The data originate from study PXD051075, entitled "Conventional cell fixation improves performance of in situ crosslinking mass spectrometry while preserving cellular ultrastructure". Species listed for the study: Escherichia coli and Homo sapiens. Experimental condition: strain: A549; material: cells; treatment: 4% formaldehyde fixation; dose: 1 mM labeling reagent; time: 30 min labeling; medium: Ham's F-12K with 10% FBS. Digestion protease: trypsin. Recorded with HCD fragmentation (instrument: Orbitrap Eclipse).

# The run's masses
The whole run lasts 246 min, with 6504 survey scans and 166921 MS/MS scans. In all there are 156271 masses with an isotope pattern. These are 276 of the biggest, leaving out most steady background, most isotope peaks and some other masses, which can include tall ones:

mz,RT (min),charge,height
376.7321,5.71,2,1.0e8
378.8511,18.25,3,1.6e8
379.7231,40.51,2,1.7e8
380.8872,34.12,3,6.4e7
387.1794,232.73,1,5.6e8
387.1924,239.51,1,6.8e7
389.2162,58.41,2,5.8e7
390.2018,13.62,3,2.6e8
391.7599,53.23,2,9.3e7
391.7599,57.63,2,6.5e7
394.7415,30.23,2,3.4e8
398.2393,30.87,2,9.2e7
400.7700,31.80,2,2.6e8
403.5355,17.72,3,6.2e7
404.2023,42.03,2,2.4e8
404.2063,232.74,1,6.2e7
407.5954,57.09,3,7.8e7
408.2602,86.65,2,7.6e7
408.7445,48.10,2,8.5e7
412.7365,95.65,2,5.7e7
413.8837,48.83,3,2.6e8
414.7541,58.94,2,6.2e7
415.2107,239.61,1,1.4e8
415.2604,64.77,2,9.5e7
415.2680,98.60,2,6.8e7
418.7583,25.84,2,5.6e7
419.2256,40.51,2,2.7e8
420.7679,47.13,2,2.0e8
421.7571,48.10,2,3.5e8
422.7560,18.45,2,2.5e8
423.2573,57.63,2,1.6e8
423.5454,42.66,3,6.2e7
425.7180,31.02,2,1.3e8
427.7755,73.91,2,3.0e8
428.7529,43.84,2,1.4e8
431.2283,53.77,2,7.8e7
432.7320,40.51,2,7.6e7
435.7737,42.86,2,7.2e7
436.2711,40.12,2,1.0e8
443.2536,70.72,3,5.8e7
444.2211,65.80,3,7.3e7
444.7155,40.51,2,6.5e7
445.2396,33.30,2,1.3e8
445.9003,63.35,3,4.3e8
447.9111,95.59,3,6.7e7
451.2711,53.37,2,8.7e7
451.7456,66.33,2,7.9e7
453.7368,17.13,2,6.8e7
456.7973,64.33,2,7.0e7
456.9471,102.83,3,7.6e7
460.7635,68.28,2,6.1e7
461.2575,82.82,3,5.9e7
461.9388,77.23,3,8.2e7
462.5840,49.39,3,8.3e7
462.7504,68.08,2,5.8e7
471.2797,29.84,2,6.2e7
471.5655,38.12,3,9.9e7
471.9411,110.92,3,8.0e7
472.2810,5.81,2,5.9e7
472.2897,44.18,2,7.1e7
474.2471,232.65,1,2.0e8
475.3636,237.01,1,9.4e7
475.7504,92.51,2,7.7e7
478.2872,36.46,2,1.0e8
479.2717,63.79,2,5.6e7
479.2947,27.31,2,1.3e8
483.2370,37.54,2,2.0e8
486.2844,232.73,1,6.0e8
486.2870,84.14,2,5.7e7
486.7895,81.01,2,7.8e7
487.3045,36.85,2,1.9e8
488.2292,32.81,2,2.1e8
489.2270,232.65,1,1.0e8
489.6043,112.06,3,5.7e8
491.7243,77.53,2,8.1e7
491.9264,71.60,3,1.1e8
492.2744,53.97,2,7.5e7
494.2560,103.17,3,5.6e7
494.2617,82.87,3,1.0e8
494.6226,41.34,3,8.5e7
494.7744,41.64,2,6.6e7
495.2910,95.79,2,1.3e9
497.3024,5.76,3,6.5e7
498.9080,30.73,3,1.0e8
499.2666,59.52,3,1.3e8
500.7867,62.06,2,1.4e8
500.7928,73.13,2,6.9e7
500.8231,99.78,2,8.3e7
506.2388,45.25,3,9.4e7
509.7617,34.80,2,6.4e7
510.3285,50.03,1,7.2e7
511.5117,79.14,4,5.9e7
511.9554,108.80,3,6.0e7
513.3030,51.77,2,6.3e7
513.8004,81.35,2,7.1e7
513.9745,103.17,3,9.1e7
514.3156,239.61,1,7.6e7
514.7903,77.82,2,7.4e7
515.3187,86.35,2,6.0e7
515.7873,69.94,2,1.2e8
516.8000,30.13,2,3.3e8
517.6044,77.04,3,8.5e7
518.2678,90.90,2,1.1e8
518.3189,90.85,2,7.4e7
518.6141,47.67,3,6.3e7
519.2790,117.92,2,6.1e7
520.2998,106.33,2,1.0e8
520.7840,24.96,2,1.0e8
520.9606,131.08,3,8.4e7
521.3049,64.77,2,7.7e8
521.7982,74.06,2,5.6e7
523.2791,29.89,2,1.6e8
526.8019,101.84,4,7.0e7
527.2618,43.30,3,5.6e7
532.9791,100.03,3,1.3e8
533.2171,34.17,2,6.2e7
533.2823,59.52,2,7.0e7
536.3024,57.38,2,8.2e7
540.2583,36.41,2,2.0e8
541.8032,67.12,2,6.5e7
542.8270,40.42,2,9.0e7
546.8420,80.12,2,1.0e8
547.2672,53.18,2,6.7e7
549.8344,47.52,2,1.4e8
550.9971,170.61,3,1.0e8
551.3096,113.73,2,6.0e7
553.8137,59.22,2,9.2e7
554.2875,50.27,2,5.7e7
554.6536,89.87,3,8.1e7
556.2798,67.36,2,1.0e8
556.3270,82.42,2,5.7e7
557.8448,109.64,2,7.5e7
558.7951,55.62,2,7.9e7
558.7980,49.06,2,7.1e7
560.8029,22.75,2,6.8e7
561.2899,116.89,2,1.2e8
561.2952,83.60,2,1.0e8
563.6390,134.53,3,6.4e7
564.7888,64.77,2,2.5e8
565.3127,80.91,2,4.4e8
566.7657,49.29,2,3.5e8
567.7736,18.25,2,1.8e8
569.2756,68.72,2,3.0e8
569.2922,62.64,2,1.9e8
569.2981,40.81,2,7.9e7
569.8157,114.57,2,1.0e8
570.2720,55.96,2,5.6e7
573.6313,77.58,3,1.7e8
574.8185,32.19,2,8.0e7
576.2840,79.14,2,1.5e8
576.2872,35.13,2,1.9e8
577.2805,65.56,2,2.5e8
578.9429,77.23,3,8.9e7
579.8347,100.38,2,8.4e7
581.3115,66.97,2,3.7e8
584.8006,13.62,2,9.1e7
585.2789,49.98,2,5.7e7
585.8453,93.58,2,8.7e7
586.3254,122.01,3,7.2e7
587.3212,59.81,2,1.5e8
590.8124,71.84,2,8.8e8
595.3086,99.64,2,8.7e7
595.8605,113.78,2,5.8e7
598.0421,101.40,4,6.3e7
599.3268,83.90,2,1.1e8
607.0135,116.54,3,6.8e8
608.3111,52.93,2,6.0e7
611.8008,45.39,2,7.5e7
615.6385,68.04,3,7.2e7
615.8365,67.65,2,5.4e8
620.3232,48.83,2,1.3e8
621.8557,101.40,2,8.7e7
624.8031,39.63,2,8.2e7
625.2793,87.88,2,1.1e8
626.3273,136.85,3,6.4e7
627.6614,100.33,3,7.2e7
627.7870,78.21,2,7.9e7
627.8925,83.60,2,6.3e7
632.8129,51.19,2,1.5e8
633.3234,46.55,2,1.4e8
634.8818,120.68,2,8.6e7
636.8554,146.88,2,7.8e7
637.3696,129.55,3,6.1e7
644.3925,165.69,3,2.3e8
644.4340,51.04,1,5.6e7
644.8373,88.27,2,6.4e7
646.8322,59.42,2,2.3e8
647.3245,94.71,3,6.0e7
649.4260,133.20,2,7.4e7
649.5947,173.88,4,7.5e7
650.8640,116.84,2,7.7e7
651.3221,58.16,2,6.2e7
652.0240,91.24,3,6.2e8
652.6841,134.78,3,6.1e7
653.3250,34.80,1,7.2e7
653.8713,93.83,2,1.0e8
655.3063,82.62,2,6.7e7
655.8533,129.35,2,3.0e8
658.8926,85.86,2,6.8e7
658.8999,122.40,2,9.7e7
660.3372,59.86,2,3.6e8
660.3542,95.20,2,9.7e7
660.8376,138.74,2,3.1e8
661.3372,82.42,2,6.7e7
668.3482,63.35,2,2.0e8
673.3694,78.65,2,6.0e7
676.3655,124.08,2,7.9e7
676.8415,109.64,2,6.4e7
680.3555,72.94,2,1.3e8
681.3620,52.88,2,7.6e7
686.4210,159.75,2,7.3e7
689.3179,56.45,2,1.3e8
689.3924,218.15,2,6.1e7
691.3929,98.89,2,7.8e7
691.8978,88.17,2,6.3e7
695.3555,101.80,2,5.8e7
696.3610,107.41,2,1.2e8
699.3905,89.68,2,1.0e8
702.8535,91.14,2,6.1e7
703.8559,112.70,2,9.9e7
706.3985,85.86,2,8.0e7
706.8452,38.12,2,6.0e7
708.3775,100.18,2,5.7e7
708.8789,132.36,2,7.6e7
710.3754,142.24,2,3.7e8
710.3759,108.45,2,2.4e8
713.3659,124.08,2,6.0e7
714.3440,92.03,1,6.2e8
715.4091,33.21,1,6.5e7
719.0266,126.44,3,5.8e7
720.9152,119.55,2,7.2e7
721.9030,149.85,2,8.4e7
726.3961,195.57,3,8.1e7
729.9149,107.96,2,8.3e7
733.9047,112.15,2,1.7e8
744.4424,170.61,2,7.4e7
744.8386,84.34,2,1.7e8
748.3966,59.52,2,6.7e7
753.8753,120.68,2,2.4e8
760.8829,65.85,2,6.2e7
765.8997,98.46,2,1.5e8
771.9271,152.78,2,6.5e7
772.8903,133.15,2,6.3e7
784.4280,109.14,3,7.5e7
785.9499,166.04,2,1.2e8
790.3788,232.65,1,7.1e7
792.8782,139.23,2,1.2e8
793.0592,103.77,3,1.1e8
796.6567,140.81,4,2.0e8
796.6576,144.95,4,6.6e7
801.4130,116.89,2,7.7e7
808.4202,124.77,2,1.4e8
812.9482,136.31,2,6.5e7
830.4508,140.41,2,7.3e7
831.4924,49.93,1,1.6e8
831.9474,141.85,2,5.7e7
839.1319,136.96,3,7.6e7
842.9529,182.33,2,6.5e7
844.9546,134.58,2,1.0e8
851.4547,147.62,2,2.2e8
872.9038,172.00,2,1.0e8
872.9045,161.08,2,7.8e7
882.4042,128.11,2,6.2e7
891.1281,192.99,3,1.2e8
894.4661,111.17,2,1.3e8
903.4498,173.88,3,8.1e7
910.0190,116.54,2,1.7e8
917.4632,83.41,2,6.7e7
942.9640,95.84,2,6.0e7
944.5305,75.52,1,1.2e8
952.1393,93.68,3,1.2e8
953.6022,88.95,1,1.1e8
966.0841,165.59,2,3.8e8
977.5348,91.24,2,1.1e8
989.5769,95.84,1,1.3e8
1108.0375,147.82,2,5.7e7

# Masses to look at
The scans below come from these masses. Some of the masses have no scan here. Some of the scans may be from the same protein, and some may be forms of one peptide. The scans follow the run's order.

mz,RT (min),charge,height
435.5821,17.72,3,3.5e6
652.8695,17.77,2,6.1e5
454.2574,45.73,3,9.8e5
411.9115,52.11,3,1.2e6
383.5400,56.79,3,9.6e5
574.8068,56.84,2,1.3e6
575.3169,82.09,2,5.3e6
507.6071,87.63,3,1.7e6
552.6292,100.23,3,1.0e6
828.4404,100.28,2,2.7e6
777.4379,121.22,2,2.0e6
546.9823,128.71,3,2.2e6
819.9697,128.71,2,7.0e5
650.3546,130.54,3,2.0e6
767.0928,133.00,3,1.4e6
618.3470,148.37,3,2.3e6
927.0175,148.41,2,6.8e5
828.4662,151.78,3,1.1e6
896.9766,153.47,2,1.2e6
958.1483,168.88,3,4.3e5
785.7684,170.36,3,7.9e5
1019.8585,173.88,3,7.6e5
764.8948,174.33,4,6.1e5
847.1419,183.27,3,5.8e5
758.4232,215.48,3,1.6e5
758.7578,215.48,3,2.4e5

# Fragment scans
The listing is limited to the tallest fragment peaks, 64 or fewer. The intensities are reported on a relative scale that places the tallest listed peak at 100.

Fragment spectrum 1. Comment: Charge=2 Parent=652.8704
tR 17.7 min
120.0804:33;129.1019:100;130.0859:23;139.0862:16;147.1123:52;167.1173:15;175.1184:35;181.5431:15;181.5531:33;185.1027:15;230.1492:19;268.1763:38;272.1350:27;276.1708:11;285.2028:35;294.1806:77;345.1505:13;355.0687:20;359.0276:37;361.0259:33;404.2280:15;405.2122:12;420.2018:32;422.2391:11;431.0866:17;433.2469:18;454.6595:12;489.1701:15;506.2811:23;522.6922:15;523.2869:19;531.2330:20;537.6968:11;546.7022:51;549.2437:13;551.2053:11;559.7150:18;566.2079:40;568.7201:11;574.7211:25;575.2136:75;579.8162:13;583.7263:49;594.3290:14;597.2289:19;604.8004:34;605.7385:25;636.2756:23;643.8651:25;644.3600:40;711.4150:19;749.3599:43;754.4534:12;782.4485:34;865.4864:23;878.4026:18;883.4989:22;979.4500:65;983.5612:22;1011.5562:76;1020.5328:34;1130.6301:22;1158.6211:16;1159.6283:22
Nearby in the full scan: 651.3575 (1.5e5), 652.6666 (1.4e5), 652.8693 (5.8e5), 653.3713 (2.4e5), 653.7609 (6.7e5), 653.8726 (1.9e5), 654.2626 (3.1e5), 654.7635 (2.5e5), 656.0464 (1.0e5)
Peak labels: imm(F) 120.0804, y1-H2O 129.1019, y1-NH3 130.0859, y1 147.1123, b2-NH3 268.1763, y2-H2O 276.1708, b2 285.2028, y2 294.1806, y3-H2O 404.2280, y3-NH3 405.2122, y3 422.2391, b8-H2O++ 433.2469, b9++ 506.2811, y4 523.2869, b10++ 579.8162, y5 594.3290, precursor-H2O++ 643.8651, precursor-NH3++ 644.3600, b6 711.4150, a7 754.4534, b7 782.4485, b8-H2O 865.4864, b8 883.4989, a9 983.5612, b9 1011.5562, y9 1020.5328, a10 1130.6301, b10 1158.6211, b10 M+1 1159.6283
ID: KRPETVATQFK
Confidence: confident
From: Unconventional myosin-Ic (MYO1C, O00159)

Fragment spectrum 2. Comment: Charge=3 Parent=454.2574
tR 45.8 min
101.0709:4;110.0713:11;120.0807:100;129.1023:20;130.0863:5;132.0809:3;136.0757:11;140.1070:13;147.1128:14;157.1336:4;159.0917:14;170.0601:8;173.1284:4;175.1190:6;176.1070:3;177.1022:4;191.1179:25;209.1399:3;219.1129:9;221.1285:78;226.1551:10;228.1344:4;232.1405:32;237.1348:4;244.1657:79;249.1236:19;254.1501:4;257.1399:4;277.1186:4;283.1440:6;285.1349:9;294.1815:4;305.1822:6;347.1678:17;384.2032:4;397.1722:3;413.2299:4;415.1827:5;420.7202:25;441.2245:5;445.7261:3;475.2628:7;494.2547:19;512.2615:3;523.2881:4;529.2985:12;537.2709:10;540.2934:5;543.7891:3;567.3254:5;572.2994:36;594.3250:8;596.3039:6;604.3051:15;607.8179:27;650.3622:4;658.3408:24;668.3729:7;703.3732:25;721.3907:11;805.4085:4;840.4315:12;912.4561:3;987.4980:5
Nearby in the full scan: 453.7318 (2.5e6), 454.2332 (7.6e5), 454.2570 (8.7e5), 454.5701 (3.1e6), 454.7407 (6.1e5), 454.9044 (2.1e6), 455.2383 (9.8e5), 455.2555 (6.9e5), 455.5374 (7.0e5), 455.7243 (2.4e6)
Against scan 1, this peptide measures about 56.02 Da heavier. The peaks in common include that scan's y1, y2, y4 and y5.
Peak labels: imm(Q) 101.0709, imm(F) 120.0807, y1-H2O 129.1023, y1-NH3 130.0863, y1 147.1128, a1 157.1336, y2 294.1815, y4 523.2881, b4 567.3254, y5 594.3250, b5-H2O 650.3622, b5 668.3729
ID: K[+56.0262]RPETVATQFK
Confidence: likely
From: Unconventional myosin-Ic (MYO1C, O00159), if the peptide is right

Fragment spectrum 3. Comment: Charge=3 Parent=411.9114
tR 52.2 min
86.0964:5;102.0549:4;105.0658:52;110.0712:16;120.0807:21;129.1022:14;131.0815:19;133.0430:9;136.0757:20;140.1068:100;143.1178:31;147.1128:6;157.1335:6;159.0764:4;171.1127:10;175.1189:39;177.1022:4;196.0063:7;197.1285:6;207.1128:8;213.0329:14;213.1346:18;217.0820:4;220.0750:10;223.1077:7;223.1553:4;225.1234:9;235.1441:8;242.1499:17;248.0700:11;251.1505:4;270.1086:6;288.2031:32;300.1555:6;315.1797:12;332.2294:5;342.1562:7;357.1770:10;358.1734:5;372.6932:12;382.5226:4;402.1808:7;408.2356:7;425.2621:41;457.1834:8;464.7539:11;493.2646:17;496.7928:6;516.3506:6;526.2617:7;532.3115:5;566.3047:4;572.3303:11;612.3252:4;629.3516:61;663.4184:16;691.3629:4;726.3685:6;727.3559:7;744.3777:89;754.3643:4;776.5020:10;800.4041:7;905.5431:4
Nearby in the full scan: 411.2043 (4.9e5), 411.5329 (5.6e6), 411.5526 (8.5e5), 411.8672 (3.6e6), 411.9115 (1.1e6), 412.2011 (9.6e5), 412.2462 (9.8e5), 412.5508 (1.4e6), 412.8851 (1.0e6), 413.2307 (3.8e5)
Peak labels: imm(L/I) 86.0964, imm(E) 102.0549, imm(F) 120.0807, y1-H2O 129.1022, a2 143.1178, y1 147.1128, b2 171.1127, b3 242.1499, y3 332.2294, y8++ 496.7928, y4 516.3506, y9++ 532.3115, y5 663.4184, y6 776.5020, y7 905.5431
ID: AVASEIFK[+56.0262]GKK
Confidence: likely
Runners-up: AVASEIFKGK[+56.0262]K [unlikely]
From: Unconventional myosin-Ic (MYO1C, O00159), if the peptide is right

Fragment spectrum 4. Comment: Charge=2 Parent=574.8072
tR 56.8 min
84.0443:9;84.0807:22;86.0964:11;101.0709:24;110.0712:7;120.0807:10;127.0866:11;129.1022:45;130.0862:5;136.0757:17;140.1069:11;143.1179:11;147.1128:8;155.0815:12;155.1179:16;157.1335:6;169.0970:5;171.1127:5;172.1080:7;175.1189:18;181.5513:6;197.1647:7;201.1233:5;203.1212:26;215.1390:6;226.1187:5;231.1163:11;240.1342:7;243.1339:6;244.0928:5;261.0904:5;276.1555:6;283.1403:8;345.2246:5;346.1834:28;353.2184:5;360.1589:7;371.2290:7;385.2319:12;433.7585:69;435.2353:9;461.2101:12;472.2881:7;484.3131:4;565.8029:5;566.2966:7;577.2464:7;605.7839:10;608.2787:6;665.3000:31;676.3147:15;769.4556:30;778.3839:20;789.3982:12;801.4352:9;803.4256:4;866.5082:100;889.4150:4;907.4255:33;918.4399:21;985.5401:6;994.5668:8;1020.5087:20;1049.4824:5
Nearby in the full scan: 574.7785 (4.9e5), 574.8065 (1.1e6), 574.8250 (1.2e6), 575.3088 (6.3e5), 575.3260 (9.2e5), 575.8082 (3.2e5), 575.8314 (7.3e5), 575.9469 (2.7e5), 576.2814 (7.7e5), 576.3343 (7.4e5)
Peak labels: imm(E-H2O) 84.0443, imm(K-NH3) 84.0807, imm(L/I) 86.0964, imm(F) 120.0807, y1 175.1189, y3 346.1834, b3-H2O 353.2184, b3 371.2290, y4 461.2101, b4 484.3131, precursor-H2O++ 565.8029, precursor-NH3++ 566.2966, y5 608.2787, y6 665.3000, y7 778.3839, b7 803.4256, y8-H2O 889.4150, y8 907.4255, y9 1020.5087
ID: KLEIGFN[+0.9840]GNR
Confidence: confident
From: Transmembrane 9 superfamily member 3 (TM9SF3, Q9HD45)

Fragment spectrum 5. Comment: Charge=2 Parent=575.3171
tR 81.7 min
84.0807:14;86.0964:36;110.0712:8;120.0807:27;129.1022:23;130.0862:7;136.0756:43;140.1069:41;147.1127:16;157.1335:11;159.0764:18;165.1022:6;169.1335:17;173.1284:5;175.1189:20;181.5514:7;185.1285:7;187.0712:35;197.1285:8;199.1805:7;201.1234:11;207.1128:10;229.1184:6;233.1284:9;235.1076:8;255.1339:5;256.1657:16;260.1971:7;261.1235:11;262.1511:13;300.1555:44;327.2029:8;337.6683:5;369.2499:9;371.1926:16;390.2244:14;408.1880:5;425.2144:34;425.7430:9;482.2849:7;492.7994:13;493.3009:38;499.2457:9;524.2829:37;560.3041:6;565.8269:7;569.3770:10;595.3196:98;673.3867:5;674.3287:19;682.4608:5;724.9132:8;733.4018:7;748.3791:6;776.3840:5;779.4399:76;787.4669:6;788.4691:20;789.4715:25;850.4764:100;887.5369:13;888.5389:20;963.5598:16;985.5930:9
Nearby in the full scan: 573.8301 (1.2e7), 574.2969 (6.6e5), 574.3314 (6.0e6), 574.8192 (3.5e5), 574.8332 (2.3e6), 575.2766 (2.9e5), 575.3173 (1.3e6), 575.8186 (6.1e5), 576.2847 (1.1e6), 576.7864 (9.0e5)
Peak labels: imm(L/I) 86.0964, imm(Y) 136.0756, internal AL-CO 157.1335, a2 159.0764, y1 175.1189, internal AL 185.1285, b2 187.0712, internal AK[+56.0262] 256.1657, y2 262.1511, b3 300.1555, internal AK[+56.0262]A 327.2029, internal LAK[+56.0262] 369.2499, b4 371.1926, y6++ 390.2244, y3-NH3 408.1880, y3 425.2144, y7++ 425.7430, y8++ 482.2849, y4 524.2829, y5 595.3196, y6 779.4399, y7 850.4764, y8 963.5598
ID: DALAK[+56.0262]AVYSR
Confidence: probable
From: Unconventional myosin-Ic (MYO1C, O00159)

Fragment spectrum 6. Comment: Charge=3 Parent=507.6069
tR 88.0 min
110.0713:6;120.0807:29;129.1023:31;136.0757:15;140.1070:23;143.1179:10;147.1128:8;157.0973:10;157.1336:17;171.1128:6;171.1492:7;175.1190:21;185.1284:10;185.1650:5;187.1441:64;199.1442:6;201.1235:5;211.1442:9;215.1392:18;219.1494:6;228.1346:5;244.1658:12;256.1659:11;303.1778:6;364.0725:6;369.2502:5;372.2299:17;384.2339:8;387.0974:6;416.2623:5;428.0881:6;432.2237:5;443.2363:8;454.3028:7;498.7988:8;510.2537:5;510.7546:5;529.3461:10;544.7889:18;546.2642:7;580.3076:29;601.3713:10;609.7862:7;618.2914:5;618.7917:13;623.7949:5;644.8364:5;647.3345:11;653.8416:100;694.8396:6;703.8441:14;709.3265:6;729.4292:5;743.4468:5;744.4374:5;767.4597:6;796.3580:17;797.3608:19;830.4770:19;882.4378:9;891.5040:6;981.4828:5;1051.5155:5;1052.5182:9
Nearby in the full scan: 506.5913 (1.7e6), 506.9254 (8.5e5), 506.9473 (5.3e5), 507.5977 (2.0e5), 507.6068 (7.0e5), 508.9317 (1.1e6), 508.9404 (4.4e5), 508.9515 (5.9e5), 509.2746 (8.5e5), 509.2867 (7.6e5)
Peak labels: imm(F) 120.0807, y1 175.1190, a2 187.1441, b2 215.1392, y6++ 372.2299, y9++ 544.7889, y10++ 580.3076, y11-H2O++ 644.8364, y11++ 653.8416, y6 743.4468
ID: TLFATEDALEVRR
Confidence: probable
From: Unconventional myosin-Ic (MYO1C, O00159)

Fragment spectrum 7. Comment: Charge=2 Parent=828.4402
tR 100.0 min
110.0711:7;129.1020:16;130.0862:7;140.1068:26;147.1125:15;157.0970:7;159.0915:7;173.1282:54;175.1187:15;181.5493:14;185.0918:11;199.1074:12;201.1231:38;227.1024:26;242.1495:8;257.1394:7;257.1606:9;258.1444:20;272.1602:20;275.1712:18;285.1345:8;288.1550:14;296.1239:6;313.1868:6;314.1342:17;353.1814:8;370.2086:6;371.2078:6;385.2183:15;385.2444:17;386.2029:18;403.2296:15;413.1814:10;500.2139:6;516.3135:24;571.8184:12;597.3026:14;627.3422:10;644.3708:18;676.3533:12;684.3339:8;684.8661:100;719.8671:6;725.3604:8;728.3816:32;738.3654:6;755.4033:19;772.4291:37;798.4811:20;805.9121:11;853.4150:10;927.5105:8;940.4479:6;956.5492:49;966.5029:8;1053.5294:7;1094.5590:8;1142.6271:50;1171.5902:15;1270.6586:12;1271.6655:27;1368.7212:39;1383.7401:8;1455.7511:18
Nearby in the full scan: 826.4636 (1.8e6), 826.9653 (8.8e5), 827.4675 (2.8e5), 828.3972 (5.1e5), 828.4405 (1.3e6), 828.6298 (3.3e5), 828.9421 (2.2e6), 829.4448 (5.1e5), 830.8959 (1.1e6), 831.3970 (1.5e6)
Peak labels: y1-H2O 129.1020, y1-NH3 130.0862, y1 147.1125, internal SP-CO 157.0970, imm(W) 159.0915, a2 173.1282, internal SP 185.0918, internal PE-CO 199.1074, b2 201.1231, internal PE 227.1024, internal QL 242.1495, y2-H2O 257.1606, y2-NH3 258.1444, y2 275.1712, b3 288.1550, internal SPE-H2O 296.1239, internal K[+56.0262]Q 313.1868, internal SPE 314.1342, internal QQL 370.2086, internal WK[+56.0262] 371.2078, y3-H2O 385.2183, y3-NH3 386.2029, y3 403.2296, internal PEW 413.1814, internal SPEW 500.2139, y4 516.3135, y8++ 571.8184, internal PEWK[+56.0262] 597.3026, y5 644.3708, y10-NH3++ 676.3533, y10++ 684.8661, y11-NH3++ 719.8671, internal PEWK[+56.0262]Q 725.3604, y11++ 728.3816, y6 772.4291, internal PEWK[+56.0262]QQ 853.4150, y7 956.5492, y8 1142.6271, y9 1271.6655, y10 1368.7212, y11 1455.7511
ID: SISPEWK[+56.0262]QQLQQK
Confidence: probable
From: Unconventional myosin-Ic (MYO1C, O00159)

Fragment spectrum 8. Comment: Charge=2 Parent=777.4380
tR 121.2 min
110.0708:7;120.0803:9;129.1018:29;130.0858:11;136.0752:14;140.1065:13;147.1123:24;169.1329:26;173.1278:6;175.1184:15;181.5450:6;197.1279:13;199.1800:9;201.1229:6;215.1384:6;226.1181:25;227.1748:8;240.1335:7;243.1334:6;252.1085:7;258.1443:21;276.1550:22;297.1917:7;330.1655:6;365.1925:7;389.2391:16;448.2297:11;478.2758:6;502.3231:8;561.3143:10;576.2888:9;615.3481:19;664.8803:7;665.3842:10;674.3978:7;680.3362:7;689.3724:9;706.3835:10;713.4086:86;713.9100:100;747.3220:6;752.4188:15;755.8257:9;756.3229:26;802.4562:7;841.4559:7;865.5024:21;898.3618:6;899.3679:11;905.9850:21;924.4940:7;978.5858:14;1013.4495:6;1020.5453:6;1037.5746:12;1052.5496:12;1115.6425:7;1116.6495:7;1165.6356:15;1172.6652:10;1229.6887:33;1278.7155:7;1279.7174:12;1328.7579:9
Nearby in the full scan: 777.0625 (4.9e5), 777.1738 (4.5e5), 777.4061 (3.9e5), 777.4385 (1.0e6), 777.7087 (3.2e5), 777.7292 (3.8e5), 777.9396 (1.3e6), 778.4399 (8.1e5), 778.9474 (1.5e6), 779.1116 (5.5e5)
Peak labels: imm(H) 110.0708, y1-H2O 129.1018, y1-NH3 130.0858, imm(Y) 136.0752, y1 147.1123, internal PV-CO 169.1329, internal LS-CO 173.1278, internal PV 197.1279, internal IL-CO 199.1800, internal LS 201.1229, internal LE-CO 215.1384, b3 226.1181, internal IL 227.1748, internal LE 243.1334, internal GGH 252.1085, y2-H2O 258.1443, y2 276.1550, internal GGHI 365.1925, y3 389.2391, internal PVGGH 448.2297, y4 502.3231, internal PVGGHI 561.3143, b7 576.2888, y11++ 615.3481, y12++ 664.8803, y5 665.3842, b8 689.3724, y13++ 713.4086, y13++ M+1 713.9100, y6 752.4188, b9 802.4562, y7 865.5024, y8 978.5858, b11 1052.5496, y9 1115.6425, y9 M+1 1116.6495, b12 1165.6356, y10 1172.6652, y11 1229.6887, b13 1278.7155, y12 1328.7579
ID: GAPVGGHILSYLLEK
Confidence: confident
From: Unconventional myosin-Ic (MYO1C, O00159)

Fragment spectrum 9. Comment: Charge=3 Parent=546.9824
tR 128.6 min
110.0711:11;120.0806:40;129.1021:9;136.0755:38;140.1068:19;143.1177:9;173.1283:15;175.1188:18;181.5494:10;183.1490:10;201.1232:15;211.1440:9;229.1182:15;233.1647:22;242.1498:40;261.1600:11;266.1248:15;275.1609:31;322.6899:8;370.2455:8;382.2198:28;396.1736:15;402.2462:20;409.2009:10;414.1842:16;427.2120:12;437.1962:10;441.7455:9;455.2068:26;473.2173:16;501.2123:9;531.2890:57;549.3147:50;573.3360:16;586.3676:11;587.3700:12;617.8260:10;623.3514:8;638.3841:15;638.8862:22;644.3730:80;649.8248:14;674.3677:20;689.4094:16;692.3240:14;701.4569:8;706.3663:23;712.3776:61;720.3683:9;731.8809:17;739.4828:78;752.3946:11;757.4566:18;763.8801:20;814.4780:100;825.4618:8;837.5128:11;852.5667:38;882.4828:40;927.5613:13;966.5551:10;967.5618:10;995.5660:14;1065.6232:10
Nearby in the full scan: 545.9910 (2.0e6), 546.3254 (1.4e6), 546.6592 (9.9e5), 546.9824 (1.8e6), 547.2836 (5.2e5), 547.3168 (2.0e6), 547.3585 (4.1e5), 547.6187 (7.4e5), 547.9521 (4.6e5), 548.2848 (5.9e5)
Peak labels: imm(H) 110.0711, imm(Y) 136.0755, y1 175.1188, b2 266.1248, b4++ 275.1609, y5++ 322.6899, y3 402.2462, b7++ 441.7455, y4 531.2890, b4 549.3147, y5 644.3730, b5 712.3776, y6 757.4566, y7 814.4780, b6 825.4618, b7 882.4828, y8 927.5613, b8 995.5660
ID: HQVK[+56.0262]YLGLLENLR
Confidence: probable
From: Unconventional myosin-Ic (MYO1C, O00159)

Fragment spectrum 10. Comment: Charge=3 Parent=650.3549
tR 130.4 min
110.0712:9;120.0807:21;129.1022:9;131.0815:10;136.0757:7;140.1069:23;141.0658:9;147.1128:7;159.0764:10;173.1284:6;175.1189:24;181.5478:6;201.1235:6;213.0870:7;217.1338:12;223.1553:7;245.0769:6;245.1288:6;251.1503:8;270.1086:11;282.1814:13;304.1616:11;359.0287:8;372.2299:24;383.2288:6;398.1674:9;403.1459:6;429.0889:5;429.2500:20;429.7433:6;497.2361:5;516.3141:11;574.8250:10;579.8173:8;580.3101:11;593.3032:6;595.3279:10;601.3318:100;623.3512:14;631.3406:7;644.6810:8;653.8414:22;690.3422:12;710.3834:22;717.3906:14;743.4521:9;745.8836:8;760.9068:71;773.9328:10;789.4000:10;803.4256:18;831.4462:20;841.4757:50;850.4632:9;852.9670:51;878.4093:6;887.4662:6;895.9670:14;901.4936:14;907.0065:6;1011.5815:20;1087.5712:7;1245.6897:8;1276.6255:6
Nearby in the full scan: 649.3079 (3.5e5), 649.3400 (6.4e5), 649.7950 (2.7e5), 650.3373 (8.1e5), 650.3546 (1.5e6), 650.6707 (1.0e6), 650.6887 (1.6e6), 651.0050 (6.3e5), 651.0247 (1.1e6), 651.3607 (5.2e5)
Compared with scan 6, the neutral mass is about 428.24 Da heavier. Recurring here: scan 6's y1, y6, y6++, y10++ and y11++.
Peak labels: imm(F) 120.0807, y1 175.1189, a2 217.1338, b2 245.1288, y6++ 372.2299, internal PK[+56.0262]T 383.2288, b3 429.2500, y7++ 429.7433, y10++ 580.3101, y15+++ 601.3318, precursor-NH3+++ 644.6810, y11++ 653.8414, y12++ 710.3834, y6 743.4521, y13++ 760.9068, y14++ 852.9670, y15++ 901.4936
ID: FPK[+56.0262]TLFATEDALEVRR
Confidence: probable
From: Unconventional myosin-Ic (MYO1C, O00159)

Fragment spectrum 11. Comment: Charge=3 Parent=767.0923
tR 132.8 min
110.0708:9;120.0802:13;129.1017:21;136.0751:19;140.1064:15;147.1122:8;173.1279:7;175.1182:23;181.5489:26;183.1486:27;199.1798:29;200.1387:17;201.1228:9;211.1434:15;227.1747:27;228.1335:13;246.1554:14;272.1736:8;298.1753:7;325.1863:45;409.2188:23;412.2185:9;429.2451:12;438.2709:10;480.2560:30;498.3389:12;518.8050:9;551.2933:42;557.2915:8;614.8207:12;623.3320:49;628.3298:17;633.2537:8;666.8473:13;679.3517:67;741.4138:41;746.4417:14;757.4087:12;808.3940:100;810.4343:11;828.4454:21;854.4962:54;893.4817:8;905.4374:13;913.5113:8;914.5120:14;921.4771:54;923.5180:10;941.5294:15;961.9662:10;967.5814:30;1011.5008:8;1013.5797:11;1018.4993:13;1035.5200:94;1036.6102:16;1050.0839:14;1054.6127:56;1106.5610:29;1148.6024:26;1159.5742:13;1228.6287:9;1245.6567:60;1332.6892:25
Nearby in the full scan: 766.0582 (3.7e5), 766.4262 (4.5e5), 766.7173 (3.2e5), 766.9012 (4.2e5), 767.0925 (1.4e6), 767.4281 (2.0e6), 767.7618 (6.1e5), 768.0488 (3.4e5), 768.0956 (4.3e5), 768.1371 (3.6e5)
Peak labels: imm(Y) 136.0751, internal LS-CO 173.1279, y1 175.1182, internal PL-CO 183.1486, a2 199.1798, internal AK 200.1387, internal LS 201.1228, internal PL 211.1434, b2 227.1747, internal LN 228.1335, y2 246.1554, b6-NH3++ 298.1753, internal PLN 325.1863, y3 409.2188, internal SPLN 412.2185, internal PLNL 438.2709, y4 480.2560, b10-H2O++ 518.8050, y5 551.2933, y11-NH3++ 614.8207, y11++ 623.3320, y12++ 666.8473, y6 679.3517, b7 741.4138, b14++ 746.4417, y7 808.3940, b8 854.4962, y8 921.4771, b9 967.5814, y9-NH3 1018.4993, y9 1035.5200, b10-H2O 1036.6102, b10 1054.6127, y10 1148.6024, y11-NH3 1228.6287, y11 1245.6567, y12 1332.6892
ID: IIAKGEELLSPLNLEQAAYAR
Confidence: confident
From: Unconventional myosin-Ic (MYO1C, O00159)

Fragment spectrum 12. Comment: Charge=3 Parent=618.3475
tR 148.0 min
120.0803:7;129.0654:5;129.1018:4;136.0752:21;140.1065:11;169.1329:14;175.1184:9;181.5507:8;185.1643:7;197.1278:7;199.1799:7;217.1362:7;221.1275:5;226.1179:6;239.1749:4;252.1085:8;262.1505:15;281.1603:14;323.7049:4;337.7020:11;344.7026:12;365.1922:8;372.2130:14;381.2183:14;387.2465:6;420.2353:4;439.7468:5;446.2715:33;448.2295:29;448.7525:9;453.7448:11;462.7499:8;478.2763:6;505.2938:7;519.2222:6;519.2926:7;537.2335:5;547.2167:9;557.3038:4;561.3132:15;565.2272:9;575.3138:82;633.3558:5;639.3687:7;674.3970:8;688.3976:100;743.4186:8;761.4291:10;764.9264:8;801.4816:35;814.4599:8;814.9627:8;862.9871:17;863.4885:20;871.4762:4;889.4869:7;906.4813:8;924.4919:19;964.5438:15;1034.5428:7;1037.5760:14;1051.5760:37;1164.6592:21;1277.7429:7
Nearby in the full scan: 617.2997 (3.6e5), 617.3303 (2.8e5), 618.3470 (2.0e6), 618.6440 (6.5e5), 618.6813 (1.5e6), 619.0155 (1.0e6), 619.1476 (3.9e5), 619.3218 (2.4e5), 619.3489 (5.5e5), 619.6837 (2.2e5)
Against scan 8, this peptide measures about 299.16 Da heavier. Recurring here: scan 8's b3. Moved by the same mass: scan 8's y1 to 446.2715 (y3 here), y2 to 575.3138 (y4 here), y3 to 688.3976 (y5 here), y4 to 801.4816 (y6 here), y5 to 964.5438 (y7 here).
Peak labels: b2 129.0654, imm(Y) 136.0752, internal PV-CO 169.1329, y1 175.1184, internal PV 197.1278, b3 226.1179, internal GGH 252.1085, y2 262.1505, y5++ 344.7026, internal GGHI 365.1922, y3 446.2715, internal PVGGH 448.2295, y4-H2O 557.3038, internal PVGGHI 561.3132, y4 575.3138, y5 688.3976, y13++ 764.9264, y6 801.4816, y14++ 814.4599, y14++ M+1 814.9627, y15++ 862.9871, y15++ M+1 863.4885, b10-H2O 871.4762, b10 889.4869, y7 964.5438, b11-H2O 1034.5428, y8 1051.5760, y9 1164.6592, y10 1277.7429
ID: GAPVGGHILSYLLEK[+56.0262]SR
Confidence: probable
From: Unconventional myosin-Ic (MYO1C, O00159)

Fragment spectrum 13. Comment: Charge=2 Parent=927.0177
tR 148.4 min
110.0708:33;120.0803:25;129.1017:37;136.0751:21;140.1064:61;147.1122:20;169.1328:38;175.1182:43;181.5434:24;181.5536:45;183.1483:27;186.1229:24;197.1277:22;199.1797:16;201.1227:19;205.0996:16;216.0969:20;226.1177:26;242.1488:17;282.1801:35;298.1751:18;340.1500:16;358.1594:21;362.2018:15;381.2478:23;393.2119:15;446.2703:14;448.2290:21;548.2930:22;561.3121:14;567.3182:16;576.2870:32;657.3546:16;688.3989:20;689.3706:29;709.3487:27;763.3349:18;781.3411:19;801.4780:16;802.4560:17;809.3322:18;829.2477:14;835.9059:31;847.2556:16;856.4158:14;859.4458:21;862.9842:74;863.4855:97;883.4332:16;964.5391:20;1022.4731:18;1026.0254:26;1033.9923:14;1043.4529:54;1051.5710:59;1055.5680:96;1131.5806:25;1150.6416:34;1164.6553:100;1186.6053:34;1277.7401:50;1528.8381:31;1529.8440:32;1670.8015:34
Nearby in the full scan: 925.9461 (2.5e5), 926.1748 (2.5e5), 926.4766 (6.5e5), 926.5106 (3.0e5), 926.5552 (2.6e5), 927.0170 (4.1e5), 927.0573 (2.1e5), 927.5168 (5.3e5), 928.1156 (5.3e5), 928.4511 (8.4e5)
Same neutral mass as scan 12, at another charge and at about the same time. The peaks in common include that scan's y3, y5, y6, y7, y8, y9, y10 and y15++.
Peak labels: imm(H) 110.0708, imm(Y) 136.0751, y1 175.1182, b3 226.1177, y3 446.2703, internal PVGGH 448.2290, a7 548.2930, internal PVGGHI 561.3121, b7 576.2870, y5 688.3989, b8 689.3706, y6 801.4780, b9 802.4560, y15++ 862.9842, y15++ M+1 863.4855, y7 964.5391, y8 1051.5710, y9 1164.6553, y10 1277.7401, y13 1528.8381, y13 M+1 1529.8440
ID: GAPVGGHILSYLLEK[+56.0262]SR
Confidence: probable
From: Unconventional myosin-Ic (MYO1C, O00159)

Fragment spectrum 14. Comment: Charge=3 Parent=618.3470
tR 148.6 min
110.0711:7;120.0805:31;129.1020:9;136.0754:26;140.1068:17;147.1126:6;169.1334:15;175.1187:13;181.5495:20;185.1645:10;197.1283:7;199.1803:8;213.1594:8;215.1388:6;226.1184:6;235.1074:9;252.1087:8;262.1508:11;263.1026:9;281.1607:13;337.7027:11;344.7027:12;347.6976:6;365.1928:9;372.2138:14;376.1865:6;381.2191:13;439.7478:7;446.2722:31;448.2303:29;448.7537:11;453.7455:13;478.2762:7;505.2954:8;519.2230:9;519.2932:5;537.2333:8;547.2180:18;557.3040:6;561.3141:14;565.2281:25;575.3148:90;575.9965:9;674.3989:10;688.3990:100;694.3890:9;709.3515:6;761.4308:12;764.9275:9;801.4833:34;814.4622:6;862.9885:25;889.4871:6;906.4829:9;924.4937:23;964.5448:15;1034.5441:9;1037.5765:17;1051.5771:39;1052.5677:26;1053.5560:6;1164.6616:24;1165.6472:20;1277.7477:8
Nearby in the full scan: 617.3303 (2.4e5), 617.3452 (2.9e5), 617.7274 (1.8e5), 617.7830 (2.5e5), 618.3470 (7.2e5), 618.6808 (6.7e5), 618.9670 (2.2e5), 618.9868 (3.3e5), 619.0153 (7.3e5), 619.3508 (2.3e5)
Same precursor as scan 12. The peaks in common include scan 12's y6, y7, y8, y9, y10, y13++, y14++ and y15++.
Peak labels: imm(H) 110.0711, imm(Y) 136.0754, internal PV-CO 169.1334, y1 175.1187, internal PV 197.1283, b3 226.1184, internal GGH 252.1087, y2 262.1508, y5++ 344.7027, internal GGHI 365.1928, y3 446.2722, internal PVGGH 448.2303, y4-H2O 557.3040, internal PVGGHI 561.3141, y4 575.3148, y5 688.3990, y13++ 764.9275, y6 801.4833, y14++ 814.4622, y15++ 862.9885, b10 889.4871, y7 964.5448, b11-H2O 1034.5441, y8 1051.5771, y9 1164.6616, y10 1277.7477
ID: GAPVGGHILSYLLEK[+56.0262]SR
Confidence: probable
From: Unconventional myosin-Ic (MYO1C, O00159)

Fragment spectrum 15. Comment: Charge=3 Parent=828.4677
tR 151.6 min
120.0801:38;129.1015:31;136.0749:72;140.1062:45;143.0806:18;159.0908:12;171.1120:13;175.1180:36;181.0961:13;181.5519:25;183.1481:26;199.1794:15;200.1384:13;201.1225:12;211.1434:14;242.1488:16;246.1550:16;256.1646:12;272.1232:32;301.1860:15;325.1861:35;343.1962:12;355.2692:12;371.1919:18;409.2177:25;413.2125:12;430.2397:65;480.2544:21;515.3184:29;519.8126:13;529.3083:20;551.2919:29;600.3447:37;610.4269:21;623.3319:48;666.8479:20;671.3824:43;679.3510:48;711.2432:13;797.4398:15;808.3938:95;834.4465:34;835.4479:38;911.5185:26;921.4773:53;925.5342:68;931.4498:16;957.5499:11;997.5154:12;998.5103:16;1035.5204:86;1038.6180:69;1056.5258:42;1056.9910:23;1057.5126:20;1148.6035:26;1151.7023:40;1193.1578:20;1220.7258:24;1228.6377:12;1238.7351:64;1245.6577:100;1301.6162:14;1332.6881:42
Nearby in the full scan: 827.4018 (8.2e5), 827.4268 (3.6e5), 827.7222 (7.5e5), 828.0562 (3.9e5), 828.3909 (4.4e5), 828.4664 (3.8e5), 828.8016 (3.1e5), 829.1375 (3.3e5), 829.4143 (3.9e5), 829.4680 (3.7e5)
Against scan 11, this peptide measures about 184.13 Da heavier. The peaks in common include that scan's y7, y8, y9, y10, y11, y11++, y12 and y12++. Shifted by that mass: that scan's b7 to 925.5342 (b8 here), b8 to 1038.6180 (b9 here), b9 to 1151.7023 (b10 here), b10 to 1238.7351 (b11 here).
Peak labels: imm(Y) 136.0749, internal AA 143.0806, y1 175.1180, internal PL-CO 183.1481, internal LS 201.1225, internal PL 211.1434, internal K[+56.0262]G 242.1488, y2 246.1550, internal AK[+56.0262] 256.1646, internal PLN 325.1861, b3 355.2692, internal K[+56.0262]GE 371.1919, y3 409.2177, y4 480.2544, b9++ 519.8126, y5 551.2919, b5 610.4269, y11++ 623.3319, y12++ 666.8479, y6 679.3510, y7 808.3938, y15-H2O++ 835.4479, y8 921.4773, b8 925.5342, y9 1035.5204, b9 1038.6180, y10 1148.6035, b10 1151.7023, b11-H2O 1220.7258, y11-NH3 1228.6377, b11 1238.7351, y11 1245.6577, y12 1332.6881
ID: KIIAK[+56.0262]GEELLSPLNLEQAAYAR
Confidence: probable
From: Unconventional myosin-Ic (MYO1C, O00159)

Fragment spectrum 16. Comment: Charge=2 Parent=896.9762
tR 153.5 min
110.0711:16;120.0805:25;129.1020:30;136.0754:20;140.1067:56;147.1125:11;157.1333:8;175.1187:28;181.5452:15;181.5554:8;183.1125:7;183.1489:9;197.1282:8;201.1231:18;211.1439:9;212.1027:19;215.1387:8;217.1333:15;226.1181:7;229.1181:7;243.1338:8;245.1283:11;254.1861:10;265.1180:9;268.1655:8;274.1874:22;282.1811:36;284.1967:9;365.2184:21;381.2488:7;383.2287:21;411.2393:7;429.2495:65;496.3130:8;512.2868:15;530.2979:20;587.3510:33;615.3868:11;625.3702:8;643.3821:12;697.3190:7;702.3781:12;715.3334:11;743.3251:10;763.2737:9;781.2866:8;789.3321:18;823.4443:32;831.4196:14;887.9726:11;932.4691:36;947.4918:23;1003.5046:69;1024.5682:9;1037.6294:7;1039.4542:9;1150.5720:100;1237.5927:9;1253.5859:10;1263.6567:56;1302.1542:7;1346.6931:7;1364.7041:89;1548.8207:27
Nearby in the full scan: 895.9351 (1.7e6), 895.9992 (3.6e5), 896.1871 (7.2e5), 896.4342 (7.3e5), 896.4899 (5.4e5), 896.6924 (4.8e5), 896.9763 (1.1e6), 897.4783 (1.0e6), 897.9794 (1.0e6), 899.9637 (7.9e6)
Against scan 10, this peptide measures about 156.11 Da lighter. The peaks in common include scan 10's b2, b3 and y1. Moved by the same mass, divided by the ion's charge: scan 10's y6 to 587.3510 (y5 here), y15++ to 823.4443 (y14++ here).
Peak labels: imm(F) 120.0805, y1 175.1187, internal TL-H2O 197.1282, internal EV-CO 201.1231, internal TL 215.1387, a2 217.1333, internal EV 229.1181, internal LE 243.1338, b2 245.1283, internal PK[+56.0262]-CO 254.1861, y2 274.1874, internal PK[+56.0262] 282.1811, internal PK[+56.0262]T-H2O 365.2184, internal PK[+56.0262]T 383.2287, b3-H2O 411.2393, b3 429.2495, internal PK[+56.0262]TL 496.3130, b4-H2O 512.2868, b4 530.2979, y5 587.3510, a5 615.3868, b5-H2O 625.3702, b5 643.3821, y6 702.3781, y14++ 823.4443, y7 831.4196, precursor-H2O++ 887.9726, y8 932.4691, y9 1003.5046, y10 1150.5720, y11 1263.6567, y12-H2O 1346.6931, y12 1364.7041, y13 1548.8207
ID: FPK[+56.0262]TLFATEDALEVR
Confidence: probable
From: Unconventional myosin-Ic (MYO1C, O00159)

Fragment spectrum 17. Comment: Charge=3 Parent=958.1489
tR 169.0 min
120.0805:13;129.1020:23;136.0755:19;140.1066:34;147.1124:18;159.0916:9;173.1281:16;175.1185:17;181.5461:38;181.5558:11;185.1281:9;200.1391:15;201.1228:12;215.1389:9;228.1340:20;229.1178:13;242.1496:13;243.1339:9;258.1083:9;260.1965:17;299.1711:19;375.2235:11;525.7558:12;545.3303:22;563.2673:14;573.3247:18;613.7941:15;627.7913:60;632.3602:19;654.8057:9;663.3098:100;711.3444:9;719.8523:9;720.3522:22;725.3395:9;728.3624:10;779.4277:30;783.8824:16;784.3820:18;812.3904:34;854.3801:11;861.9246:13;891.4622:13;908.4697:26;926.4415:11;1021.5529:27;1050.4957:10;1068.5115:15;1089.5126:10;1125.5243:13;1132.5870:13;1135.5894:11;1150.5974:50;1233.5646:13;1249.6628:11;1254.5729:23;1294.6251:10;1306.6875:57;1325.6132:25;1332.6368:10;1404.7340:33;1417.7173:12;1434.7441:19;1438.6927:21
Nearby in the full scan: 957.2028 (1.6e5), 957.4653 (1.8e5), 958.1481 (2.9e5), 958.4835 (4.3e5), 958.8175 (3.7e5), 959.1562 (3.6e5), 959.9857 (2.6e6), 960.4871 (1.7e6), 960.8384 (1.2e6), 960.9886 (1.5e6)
Peak labels: imm(F) 120.0805, y1-H2O 129.1020, imm(Y) 136.0755, y1 147.1124, a2 173.1281, internal AL 185.1281, b2 201.1228, internal TL 215.1389, internal VE 229.1178, internal LQ 242.1496, internal EL 243.1339, internal GEA 258.1083, y2 260.1965, internal LQG 299.1711, y3 375.2235, b9-H2O++ 525.7558, y5 545.3303, b10++ 563.2673, b11++ 627.7913, y6 632.3602, b12++ 663.3098, b13++ 719.8523, b6 725.3395, y7 779.4277, b14++ 783.8824, b14++ M+1 784.3820, b15++ 812.3904, b7 854.3801, b16++ 861.9246, y8 908.4697, b17++ 926.4415, y9 1021.5529, b9-H2O 1050.4957, b9 1068.5115, b10 1125.5243, y10-H2O 1132.5870, y10 1150.5974, y11 1249.6628, b11 1254.5729, y12 1306.6875, b12 1325.6132, y13-NH3 1417.7173, y13 1434.7441, b13 1438.6927
ID: SISHYHETLGEALQGVELEFSGLDIK
Confidence: confident
From: Transmembrane 9 superfamily member 3 (TM9SF3, Q9HD45)

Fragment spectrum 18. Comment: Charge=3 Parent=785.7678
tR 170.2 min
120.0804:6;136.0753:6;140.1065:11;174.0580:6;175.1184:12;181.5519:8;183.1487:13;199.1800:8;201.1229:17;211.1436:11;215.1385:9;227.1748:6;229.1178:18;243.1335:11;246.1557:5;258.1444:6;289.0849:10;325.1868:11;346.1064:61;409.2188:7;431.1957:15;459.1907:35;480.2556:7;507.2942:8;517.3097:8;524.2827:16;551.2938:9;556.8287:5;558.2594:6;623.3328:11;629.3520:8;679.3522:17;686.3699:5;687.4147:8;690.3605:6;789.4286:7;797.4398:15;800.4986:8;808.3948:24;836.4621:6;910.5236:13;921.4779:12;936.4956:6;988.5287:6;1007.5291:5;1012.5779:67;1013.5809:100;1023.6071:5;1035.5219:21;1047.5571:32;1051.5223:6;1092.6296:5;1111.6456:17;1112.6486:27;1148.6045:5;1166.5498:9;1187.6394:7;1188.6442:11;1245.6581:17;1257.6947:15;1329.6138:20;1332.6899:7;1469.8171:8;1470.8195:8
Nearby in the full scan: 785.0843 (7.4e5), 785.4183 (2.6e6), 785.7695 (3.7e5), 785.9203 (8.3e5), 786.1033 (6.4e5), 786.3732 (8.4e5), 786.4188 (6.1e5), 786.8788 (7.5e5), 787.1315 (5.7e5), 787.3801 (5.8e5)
Against scan 11, the neutral mass is about 56.03 Da heavier. Recurring here: scan 11's y6, y7, y8, y9, y10, y11, y11++ and y12. Moved by the same mass: scan 11's b7 to 797.4398, b8 to 910.5236, b9 to 1023.6071.
Peak labels: imm(Y) 136.0753, y1 175.1184, a2 199.1800, b2 227.1748, y2 246.1557, internal PLN 325.1868, y3 409.2188, y4 480.2556, y5 551.2938, y11++ 623.3328, y6 679.3522, b7 797.4398, y7 808.3948, b8 910.5236, y8 921.4779, b9 1023.6071, y9 1035.5219, b10-H2O 1092.6296, y10 1148.6045, y11 1245.6581, y12 1332.6899
ID: IIAK[+56.0262]GEELLSPLNLEQAAYAR
Confidence: likely
From: Unconventional myosin-Ic (MYO1C, O00159), if the peptide is right

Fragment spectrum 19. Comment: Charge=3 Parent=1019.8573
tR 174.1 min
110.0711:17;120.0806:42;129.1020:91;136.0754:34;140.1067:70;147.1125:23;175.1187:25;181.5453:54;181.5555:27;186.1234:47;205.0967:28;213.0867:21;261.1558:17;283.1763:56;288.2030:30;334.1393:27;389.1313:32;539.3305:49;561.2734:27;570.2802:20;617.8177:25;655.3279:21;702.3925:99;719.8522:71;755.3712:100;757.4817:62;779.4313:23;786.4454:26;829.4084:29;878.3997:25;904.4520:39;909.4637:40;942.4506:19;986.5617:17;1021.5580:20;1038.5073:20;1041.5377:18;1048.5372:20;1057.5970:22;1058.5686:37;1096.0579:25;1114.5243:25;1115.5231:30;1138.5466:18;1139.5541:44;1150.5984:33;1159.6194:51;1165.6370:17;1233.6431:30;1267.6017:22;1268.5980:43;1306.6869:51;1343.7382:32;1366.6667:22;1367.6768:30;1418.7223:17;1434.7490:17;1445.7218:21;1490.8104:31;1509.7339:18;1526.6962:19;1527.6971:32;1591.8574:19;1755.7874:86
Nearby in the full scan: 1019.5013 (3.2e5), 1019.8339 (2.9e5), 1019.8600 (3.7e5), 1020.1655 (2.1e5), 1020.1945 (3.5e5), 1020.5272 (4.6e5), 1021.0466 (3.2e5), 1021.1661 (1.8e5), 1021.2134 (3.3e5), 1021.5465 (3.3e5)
Peak labels: imm(H) 110.0711, imm(F) 120.0806, y1-H2O 129.1020, imm(Y) 136.0754, y1 147.1125, b9-H2O++ 561.2734, b9++ 570.2802, b10-H2O++ 617.8177, b11++ 655.3279, b12++ 719.8522, b13++ 755.3712, y7 779.4313, b16++ 904.4520, b7 909.4637, y9 1021.5580, b8 1038.5073, b9 1139.5541, y10 1150.5984, y12 1306.6869, y13 1434.7490, b13 1509.7339
ID: K[+56.0262]SISHYHETLGEALQGVELEFSGLDIK with an M+1 precursor
Confidence: likely
Runners-up: [+56.0262]-KSISHYHETLGEALQGVELEFSGLDIK with an M+1 precursor [unlikely]
From: Transmembrane 9 superfamily member 3 (TM9SF3, Q9HD45), if the peptide is right

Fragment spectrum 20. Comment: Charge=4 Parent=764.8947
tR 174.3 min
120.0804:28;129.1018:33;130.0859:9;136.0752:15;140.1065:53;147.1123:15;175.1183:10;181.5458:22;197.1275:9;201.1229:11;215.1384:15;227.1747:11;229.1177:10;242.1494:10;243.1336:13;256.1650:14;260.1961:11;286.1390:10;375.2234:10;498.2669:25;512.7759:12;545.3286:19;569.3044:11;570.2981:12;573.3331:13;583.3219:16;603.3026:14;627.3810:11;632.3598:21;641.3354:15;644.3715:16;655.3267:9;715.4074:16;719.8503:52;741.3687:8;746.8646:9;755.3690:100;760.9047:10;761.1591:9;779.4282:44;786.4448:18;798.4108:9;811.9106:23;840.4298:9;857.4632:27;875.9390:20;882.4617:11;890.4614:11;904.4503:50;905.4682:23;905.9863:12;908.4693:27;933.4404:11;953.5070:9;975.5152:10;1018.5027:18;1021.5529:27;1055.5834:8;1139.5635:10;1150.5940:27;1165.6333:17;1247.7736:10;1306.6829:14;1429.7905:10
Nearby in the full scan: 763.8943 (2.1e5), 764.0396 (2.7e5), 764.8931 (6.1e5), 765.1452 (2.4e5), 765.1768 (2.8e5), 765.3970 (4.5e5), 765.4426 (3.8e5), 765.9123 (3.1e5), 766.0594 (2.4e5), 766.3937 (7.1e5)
Relative to scan 17, this peptide measures about 184.12 Da heavier. Shared peaks include that scan's y3, y5, y6, y7, y8, y9, y10 and y12. Shifted by that mass, divided by the ion's charge: scan 17's b10++ to 655.3267 (b11++ here), b11++ to 719.8503 (b12++ here), b12++ to 755.3690 (b13++ here), b13++ to 811.9106 (b14++ here), b14++ to 875.9390 (b15++ here).
Peak labels: imm(F) 120.0804, y1-H2O 129.1018, y1-NH3 130.0859, imm(Y) 136.0752, y1 147.1123, internal TL-H2O 197.1275, internal SI 201.1229, internal TL 215.1384, internal VE 229.1177, internal LQ 242.1494, internal EL 243.1336, y2 260.1961, internal GVE 286.1390, y3 375.2234, y5 545.3286, b16+++ 603.3026, y6 632.3598, b11++ 655.3267, b12++ 719.8503, b13++ 755.3690, y7 779.4282, b14++ 811.9106, b15++ 875.9390, y8-H2O 890.4614, b16++ 904.4503, y8 908.4693, b18++ 1018.5027, y9 1021.5529, y10 1150.5940, y12 1306.6829
ID: K[+56.0262]SISHYHETLGEALQGVELEFSGLDIK
Confidence: likely
Runners-up: [+56.0262]-KSISHYHETLGEALQGVELEFSGLDIK [unlikely]
From: Transmembrane 9 superfamily member 3 (TM9SF3, Q9HD45), if the peptide is right

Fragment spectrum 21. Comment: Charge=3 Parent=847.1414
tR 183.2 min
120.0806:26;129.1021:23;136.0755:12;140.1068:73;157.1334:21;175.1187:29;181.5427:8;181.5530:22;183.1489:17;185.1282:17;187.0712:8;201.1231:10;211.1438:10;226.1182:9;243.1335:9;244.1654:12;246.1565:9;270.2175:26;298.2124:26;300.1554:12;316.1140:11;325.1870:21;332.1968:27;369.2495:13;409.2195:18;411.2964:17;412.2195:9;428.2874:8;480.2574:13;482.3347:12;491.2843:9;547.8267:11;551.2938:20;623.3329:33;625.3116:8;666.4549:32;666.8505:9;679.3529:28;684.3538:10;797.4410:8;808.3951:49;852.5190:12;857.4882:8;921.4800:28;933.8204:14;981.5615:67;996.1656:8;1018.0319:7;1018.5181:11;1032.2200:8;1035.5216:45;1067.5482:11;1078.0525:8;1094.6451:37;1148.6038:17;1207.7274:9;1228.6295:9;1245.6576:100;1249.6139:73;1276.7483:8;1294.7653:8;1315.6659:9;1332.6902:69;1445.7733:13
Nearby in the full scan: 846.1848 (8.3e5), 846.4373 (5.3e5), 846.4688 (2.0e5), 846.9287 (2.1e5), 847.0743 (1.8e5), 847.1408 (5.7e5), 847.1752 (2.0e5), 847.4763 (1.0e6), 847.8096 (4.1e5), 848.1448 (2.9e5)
Compared with scan 15, this peptide measures about 56.02 Da heavier. Shared peaks include that scan's y7, y8, y9, y10, y11, y11++, y12 and y12++. Moved by the same mass, divided by the ion's charge: that scan's b3 to 411.2964, b5 to 666.4549, b8 to 981.5615, b9 to 1094.6451, b9++ to 547.8267.
Peak labels: imm(Y) 136.0755, a1 157.1334, y1 175.1187, internal PL-CO 183.1489, b1 185.1282, internal GE 187.0712, internal LS 201.1231, internal PL 211.1438, internal EL 243.1335, y2 246.1565, a2 270.2175, b2 298.2124, internal GEE 316.1140, internal PLN 325.1870, internal IAK[+56.0262] 369.2495, y3 409.2195, b3 411.2964, internal SPLN 412.2195, y4 480.2574, b4 482.3347, b8++ 491.2843, b9++ 547.8267, y5 551.2938, y11++ 623.3329, b5 666.4549, y12++ 666.8505, y6 679.3529, y7 808.3951, b7 852.5190, y8 921.4800, b8 981.5615, y9 1035.5216, b9 1094.6451, y10 1148.6038, b10 1207.7274, y11-NH3 1228.6295, y11 1245.6576, b11-H2O 1276.7483, b11 1294.7653, y12-NH3 1315.6659, y12 1332.6902, y13 1445.7733
ID: [+56.0262]-KIIAK[+56.0262]GEELLSPLNLEQAAYAR
Confidence: likely
Runners-up: K[+56.0262]IIAK[+56.0262]GEELLSPLNLEQAAYAR [unlikely]
From: Unconventional myosin-Ic (MYO1C, O00159)

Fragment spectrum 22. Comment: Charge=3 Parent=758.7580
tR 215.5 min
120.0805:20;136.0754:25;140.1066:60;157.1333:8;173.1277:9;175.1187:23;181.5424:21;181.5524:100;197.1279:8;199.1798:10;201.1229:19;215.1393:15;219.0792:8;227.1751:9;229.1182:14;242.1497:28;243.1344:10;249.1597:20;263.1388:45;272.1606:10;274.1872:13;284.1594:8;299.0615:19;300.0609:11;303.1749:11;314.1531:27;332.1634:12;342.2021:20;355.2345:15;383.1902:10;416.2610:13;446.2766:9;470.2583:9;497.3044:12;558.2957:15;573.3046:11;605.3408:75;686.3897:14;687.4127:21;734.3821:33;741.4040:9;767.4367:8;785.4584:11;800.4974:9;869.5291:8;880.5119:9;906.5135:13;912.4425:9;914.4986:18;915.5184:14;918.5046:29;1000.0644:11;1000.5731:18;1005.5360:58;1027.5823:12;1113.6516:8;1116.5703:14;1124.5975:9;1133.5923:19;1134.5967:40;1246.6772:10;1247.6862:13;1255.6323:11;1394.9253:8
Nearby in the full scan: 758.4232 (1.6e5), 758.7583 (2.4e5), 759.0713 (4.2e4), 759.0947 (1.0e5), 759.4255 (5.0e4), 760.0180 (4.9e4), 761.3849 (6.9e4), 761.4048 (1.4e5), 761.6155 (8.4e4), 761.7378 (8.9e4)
Peak labels: imm(Y) 136.0754, y1 175.1187, b2 219.0792, y2 274.1872, y5++ 303.1749, b3-H2O 314.1531, b3 332.1634, internal LVE 342.2021, internal LLQ 355.2345, internal QLVE 470.2583, y9-H2O++ 558.2957, b5 573.3046, y5 605.3408, b6 686.3897, y6 734.3821, b7 785.4584, b8 914.4986, y7 918.5046, y8 1005.5360, b9 1027.5823, y9-NH3 1116.5703, y9 1133.5923, y9 M+1 1134.5967, y10 1246.6772, y10 M+1 1247.6862
ID: MSLLQLVEILQSK[+56.0262]EPAYVR with an M+1 precursor
Confidence: probable
From: Unconventional myosin-Ic (MYO1C, O00159)

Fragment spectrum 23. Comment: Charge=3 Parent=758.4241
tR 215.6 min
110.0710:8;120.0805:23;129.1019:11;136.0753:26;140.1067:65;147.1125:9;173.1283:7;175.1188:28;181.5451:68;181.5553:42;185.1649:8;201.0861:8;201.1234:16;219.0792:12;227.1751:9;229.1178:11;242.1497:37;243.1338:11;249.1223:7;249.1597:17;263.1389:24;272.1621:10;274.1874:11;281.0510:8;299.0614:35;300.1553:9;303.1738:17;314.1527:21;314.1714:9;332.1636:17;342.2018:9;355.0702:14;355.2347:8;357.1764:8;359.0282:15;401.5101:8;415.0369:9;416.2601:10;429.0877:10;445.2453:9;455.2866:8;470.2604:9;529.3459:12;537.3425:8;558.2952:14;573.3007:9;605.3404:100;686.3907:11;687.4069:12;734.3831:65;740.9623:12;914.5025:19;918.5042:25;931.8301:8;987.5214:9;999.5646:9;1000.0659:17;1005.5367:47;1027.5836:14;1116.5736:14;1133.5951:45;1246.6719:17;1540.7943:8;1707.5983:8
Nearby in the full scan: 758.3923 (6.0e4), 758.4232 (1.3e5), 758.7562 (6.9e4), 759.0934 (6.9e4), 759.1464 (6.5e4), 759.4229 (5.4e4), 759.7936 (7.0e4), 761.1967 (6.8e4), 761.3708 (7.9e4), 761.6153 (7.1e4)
Peak labels: imm(Y) 136.0753, internal SL-CO 173.1283, y1 175.1188, internal SL 201.1234, b2 219.0792, internal LL 227.1751, internal VE 229.1178, internal LQ 242.1497, internal EI 243.1338, internal YV 263.1389, internal SK[+56.0262] 272.1621, y2 274.1874, y5++ 303.1738, b3-H2O 314.1527, internal K[+56.0262]E 314.1714, b3 332.1636, internal LVE 342.2018, internal LLQ 355.2347, b4 445.2453, internal LVEI 455.2866, internal QLVE 470.2604, y9-H2O++ 558.2952, b5 573.3007, y5 605.3404, b6 686.3907, y6 734.3831, b8 914.5025, y7 918.5042, y8-H2O 987.5214, y8 1005.5367, b9 1027.5836, y9-NH3 1116.5736, y9 1133.5951, y10 1246.6719
ID: MSLLQLVEILQSK[+56.0262]EPAYVR
Confidence: probable
From: Unconventional myosin-Ic (MYO1C, O00159)

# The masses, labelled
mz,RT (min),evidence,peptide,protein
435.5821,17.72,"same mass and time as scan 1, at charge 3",KRPETVATQFK,MYO1C
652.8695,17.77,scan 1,KRPETVATQFK,MYO1C
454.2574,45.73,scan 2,K[+56.0262]RPETVATQFK (uncertain),"MYO1C, if the peptide is right"
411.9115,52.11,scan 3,AVASEIFK[+56.0262]GKK (uncertain),"MYO1C, if the peptide is right"
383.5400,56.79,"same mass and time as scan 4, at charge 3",KLEIGFN[+0.9840]GNR,TM9SF3
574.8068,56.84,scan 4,KLEIGFN[+0.9840]GNR,TM9SF3
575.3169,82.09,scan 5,DALAK[+56.0262]AVYSR,MYO1C
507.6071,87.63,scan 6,TLFATEDALEVRR,MYO1C
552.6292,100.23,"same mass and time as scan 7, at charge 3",SISPEWK[+56.0262]QQLQQK,MYO1C
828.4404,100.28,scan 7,SISPEWK[+56.0262]QQLQQK,MYO1C
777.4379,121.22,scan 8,GAPVGGHILSYLLEK,MYO1C
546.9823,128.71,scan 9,HQVK[+56.0262]YLGLLENLR,MYO1C
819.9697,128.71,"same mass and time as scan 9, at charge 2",HQVK[+56.0262]YLGLLENLR,MYO1C
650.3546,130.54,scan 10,FPK[+56.0262]TLFATEDALEVRR,MYO1C
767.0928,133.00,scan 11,IIAKGEELLSPLNLEQAAYAR,MYO1C
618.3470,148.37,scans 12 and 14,GAPVGGHILSYLLEK[+56.0262]SR,MYO1C
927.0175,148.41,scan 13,GAPVGGHILSYLLEK[+56.0262]SR,MYO1C
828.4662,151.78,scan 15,KIIAK[+56.0262]GEELLSPLNLEQAAYAR,MYO1C
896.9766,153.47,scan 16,FPK[+56.0262]TLFATEDALEVR,MYO1C
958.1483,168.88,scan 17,SISHYHETLGEALQGVELEFSGLDIK,TM9SF3
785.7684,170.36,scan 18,IIAK[+56.0262]GEELLSPLNLEQAAYAR (uncertain),"MYO1C, if the peptide is right"
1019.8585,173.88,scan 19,K[+56.0262]SISHYHETLGEALQGVELEFSGLDIK with an M+1 precursor (uncertain),"TM9SF3, if the peptide is right"
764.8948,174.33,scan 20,K[+56.0262]SISHYHETLGEALQGVELEFSGLDIK (uncertain),"TM9SF3, if the peptide is right"
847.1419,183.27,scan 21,[+56.0262]-KIIAK[+56.0262]GEELLSPLNLEQAAYAR (site uncertain),MYO1C
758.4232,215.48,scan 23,MSLLQLVEILQSK[+56.0262]EPAYVR,MYO1C
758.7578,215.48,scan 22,MSLLQLVEILQSK[+56.0262]EPAYVR with an M+1 precursor,MYO1C

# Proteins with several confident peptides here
- Scans 1, 5, 6, 7, 8, 9, 10, 11, 12, 13, 14, 15, 16, 21, 22 and 23: 12 peptides of Unconventional myosin-Ic (MYO1C, O00159). These scans cover residues 210-226, 357-388, 595-624, 644-656, 719-734 and 862-874 of its 1063 residues. Scans 2, 3 and 18 may belong here too.
- Scans 4 and 17: 2 peptides of Transmembrane 9 superfamily member 3 (TM9SF3, Q9HD45). These scans cover residues 72-97 and 160-169 of its 589 residues. Scans 19 and 20 may belong here too.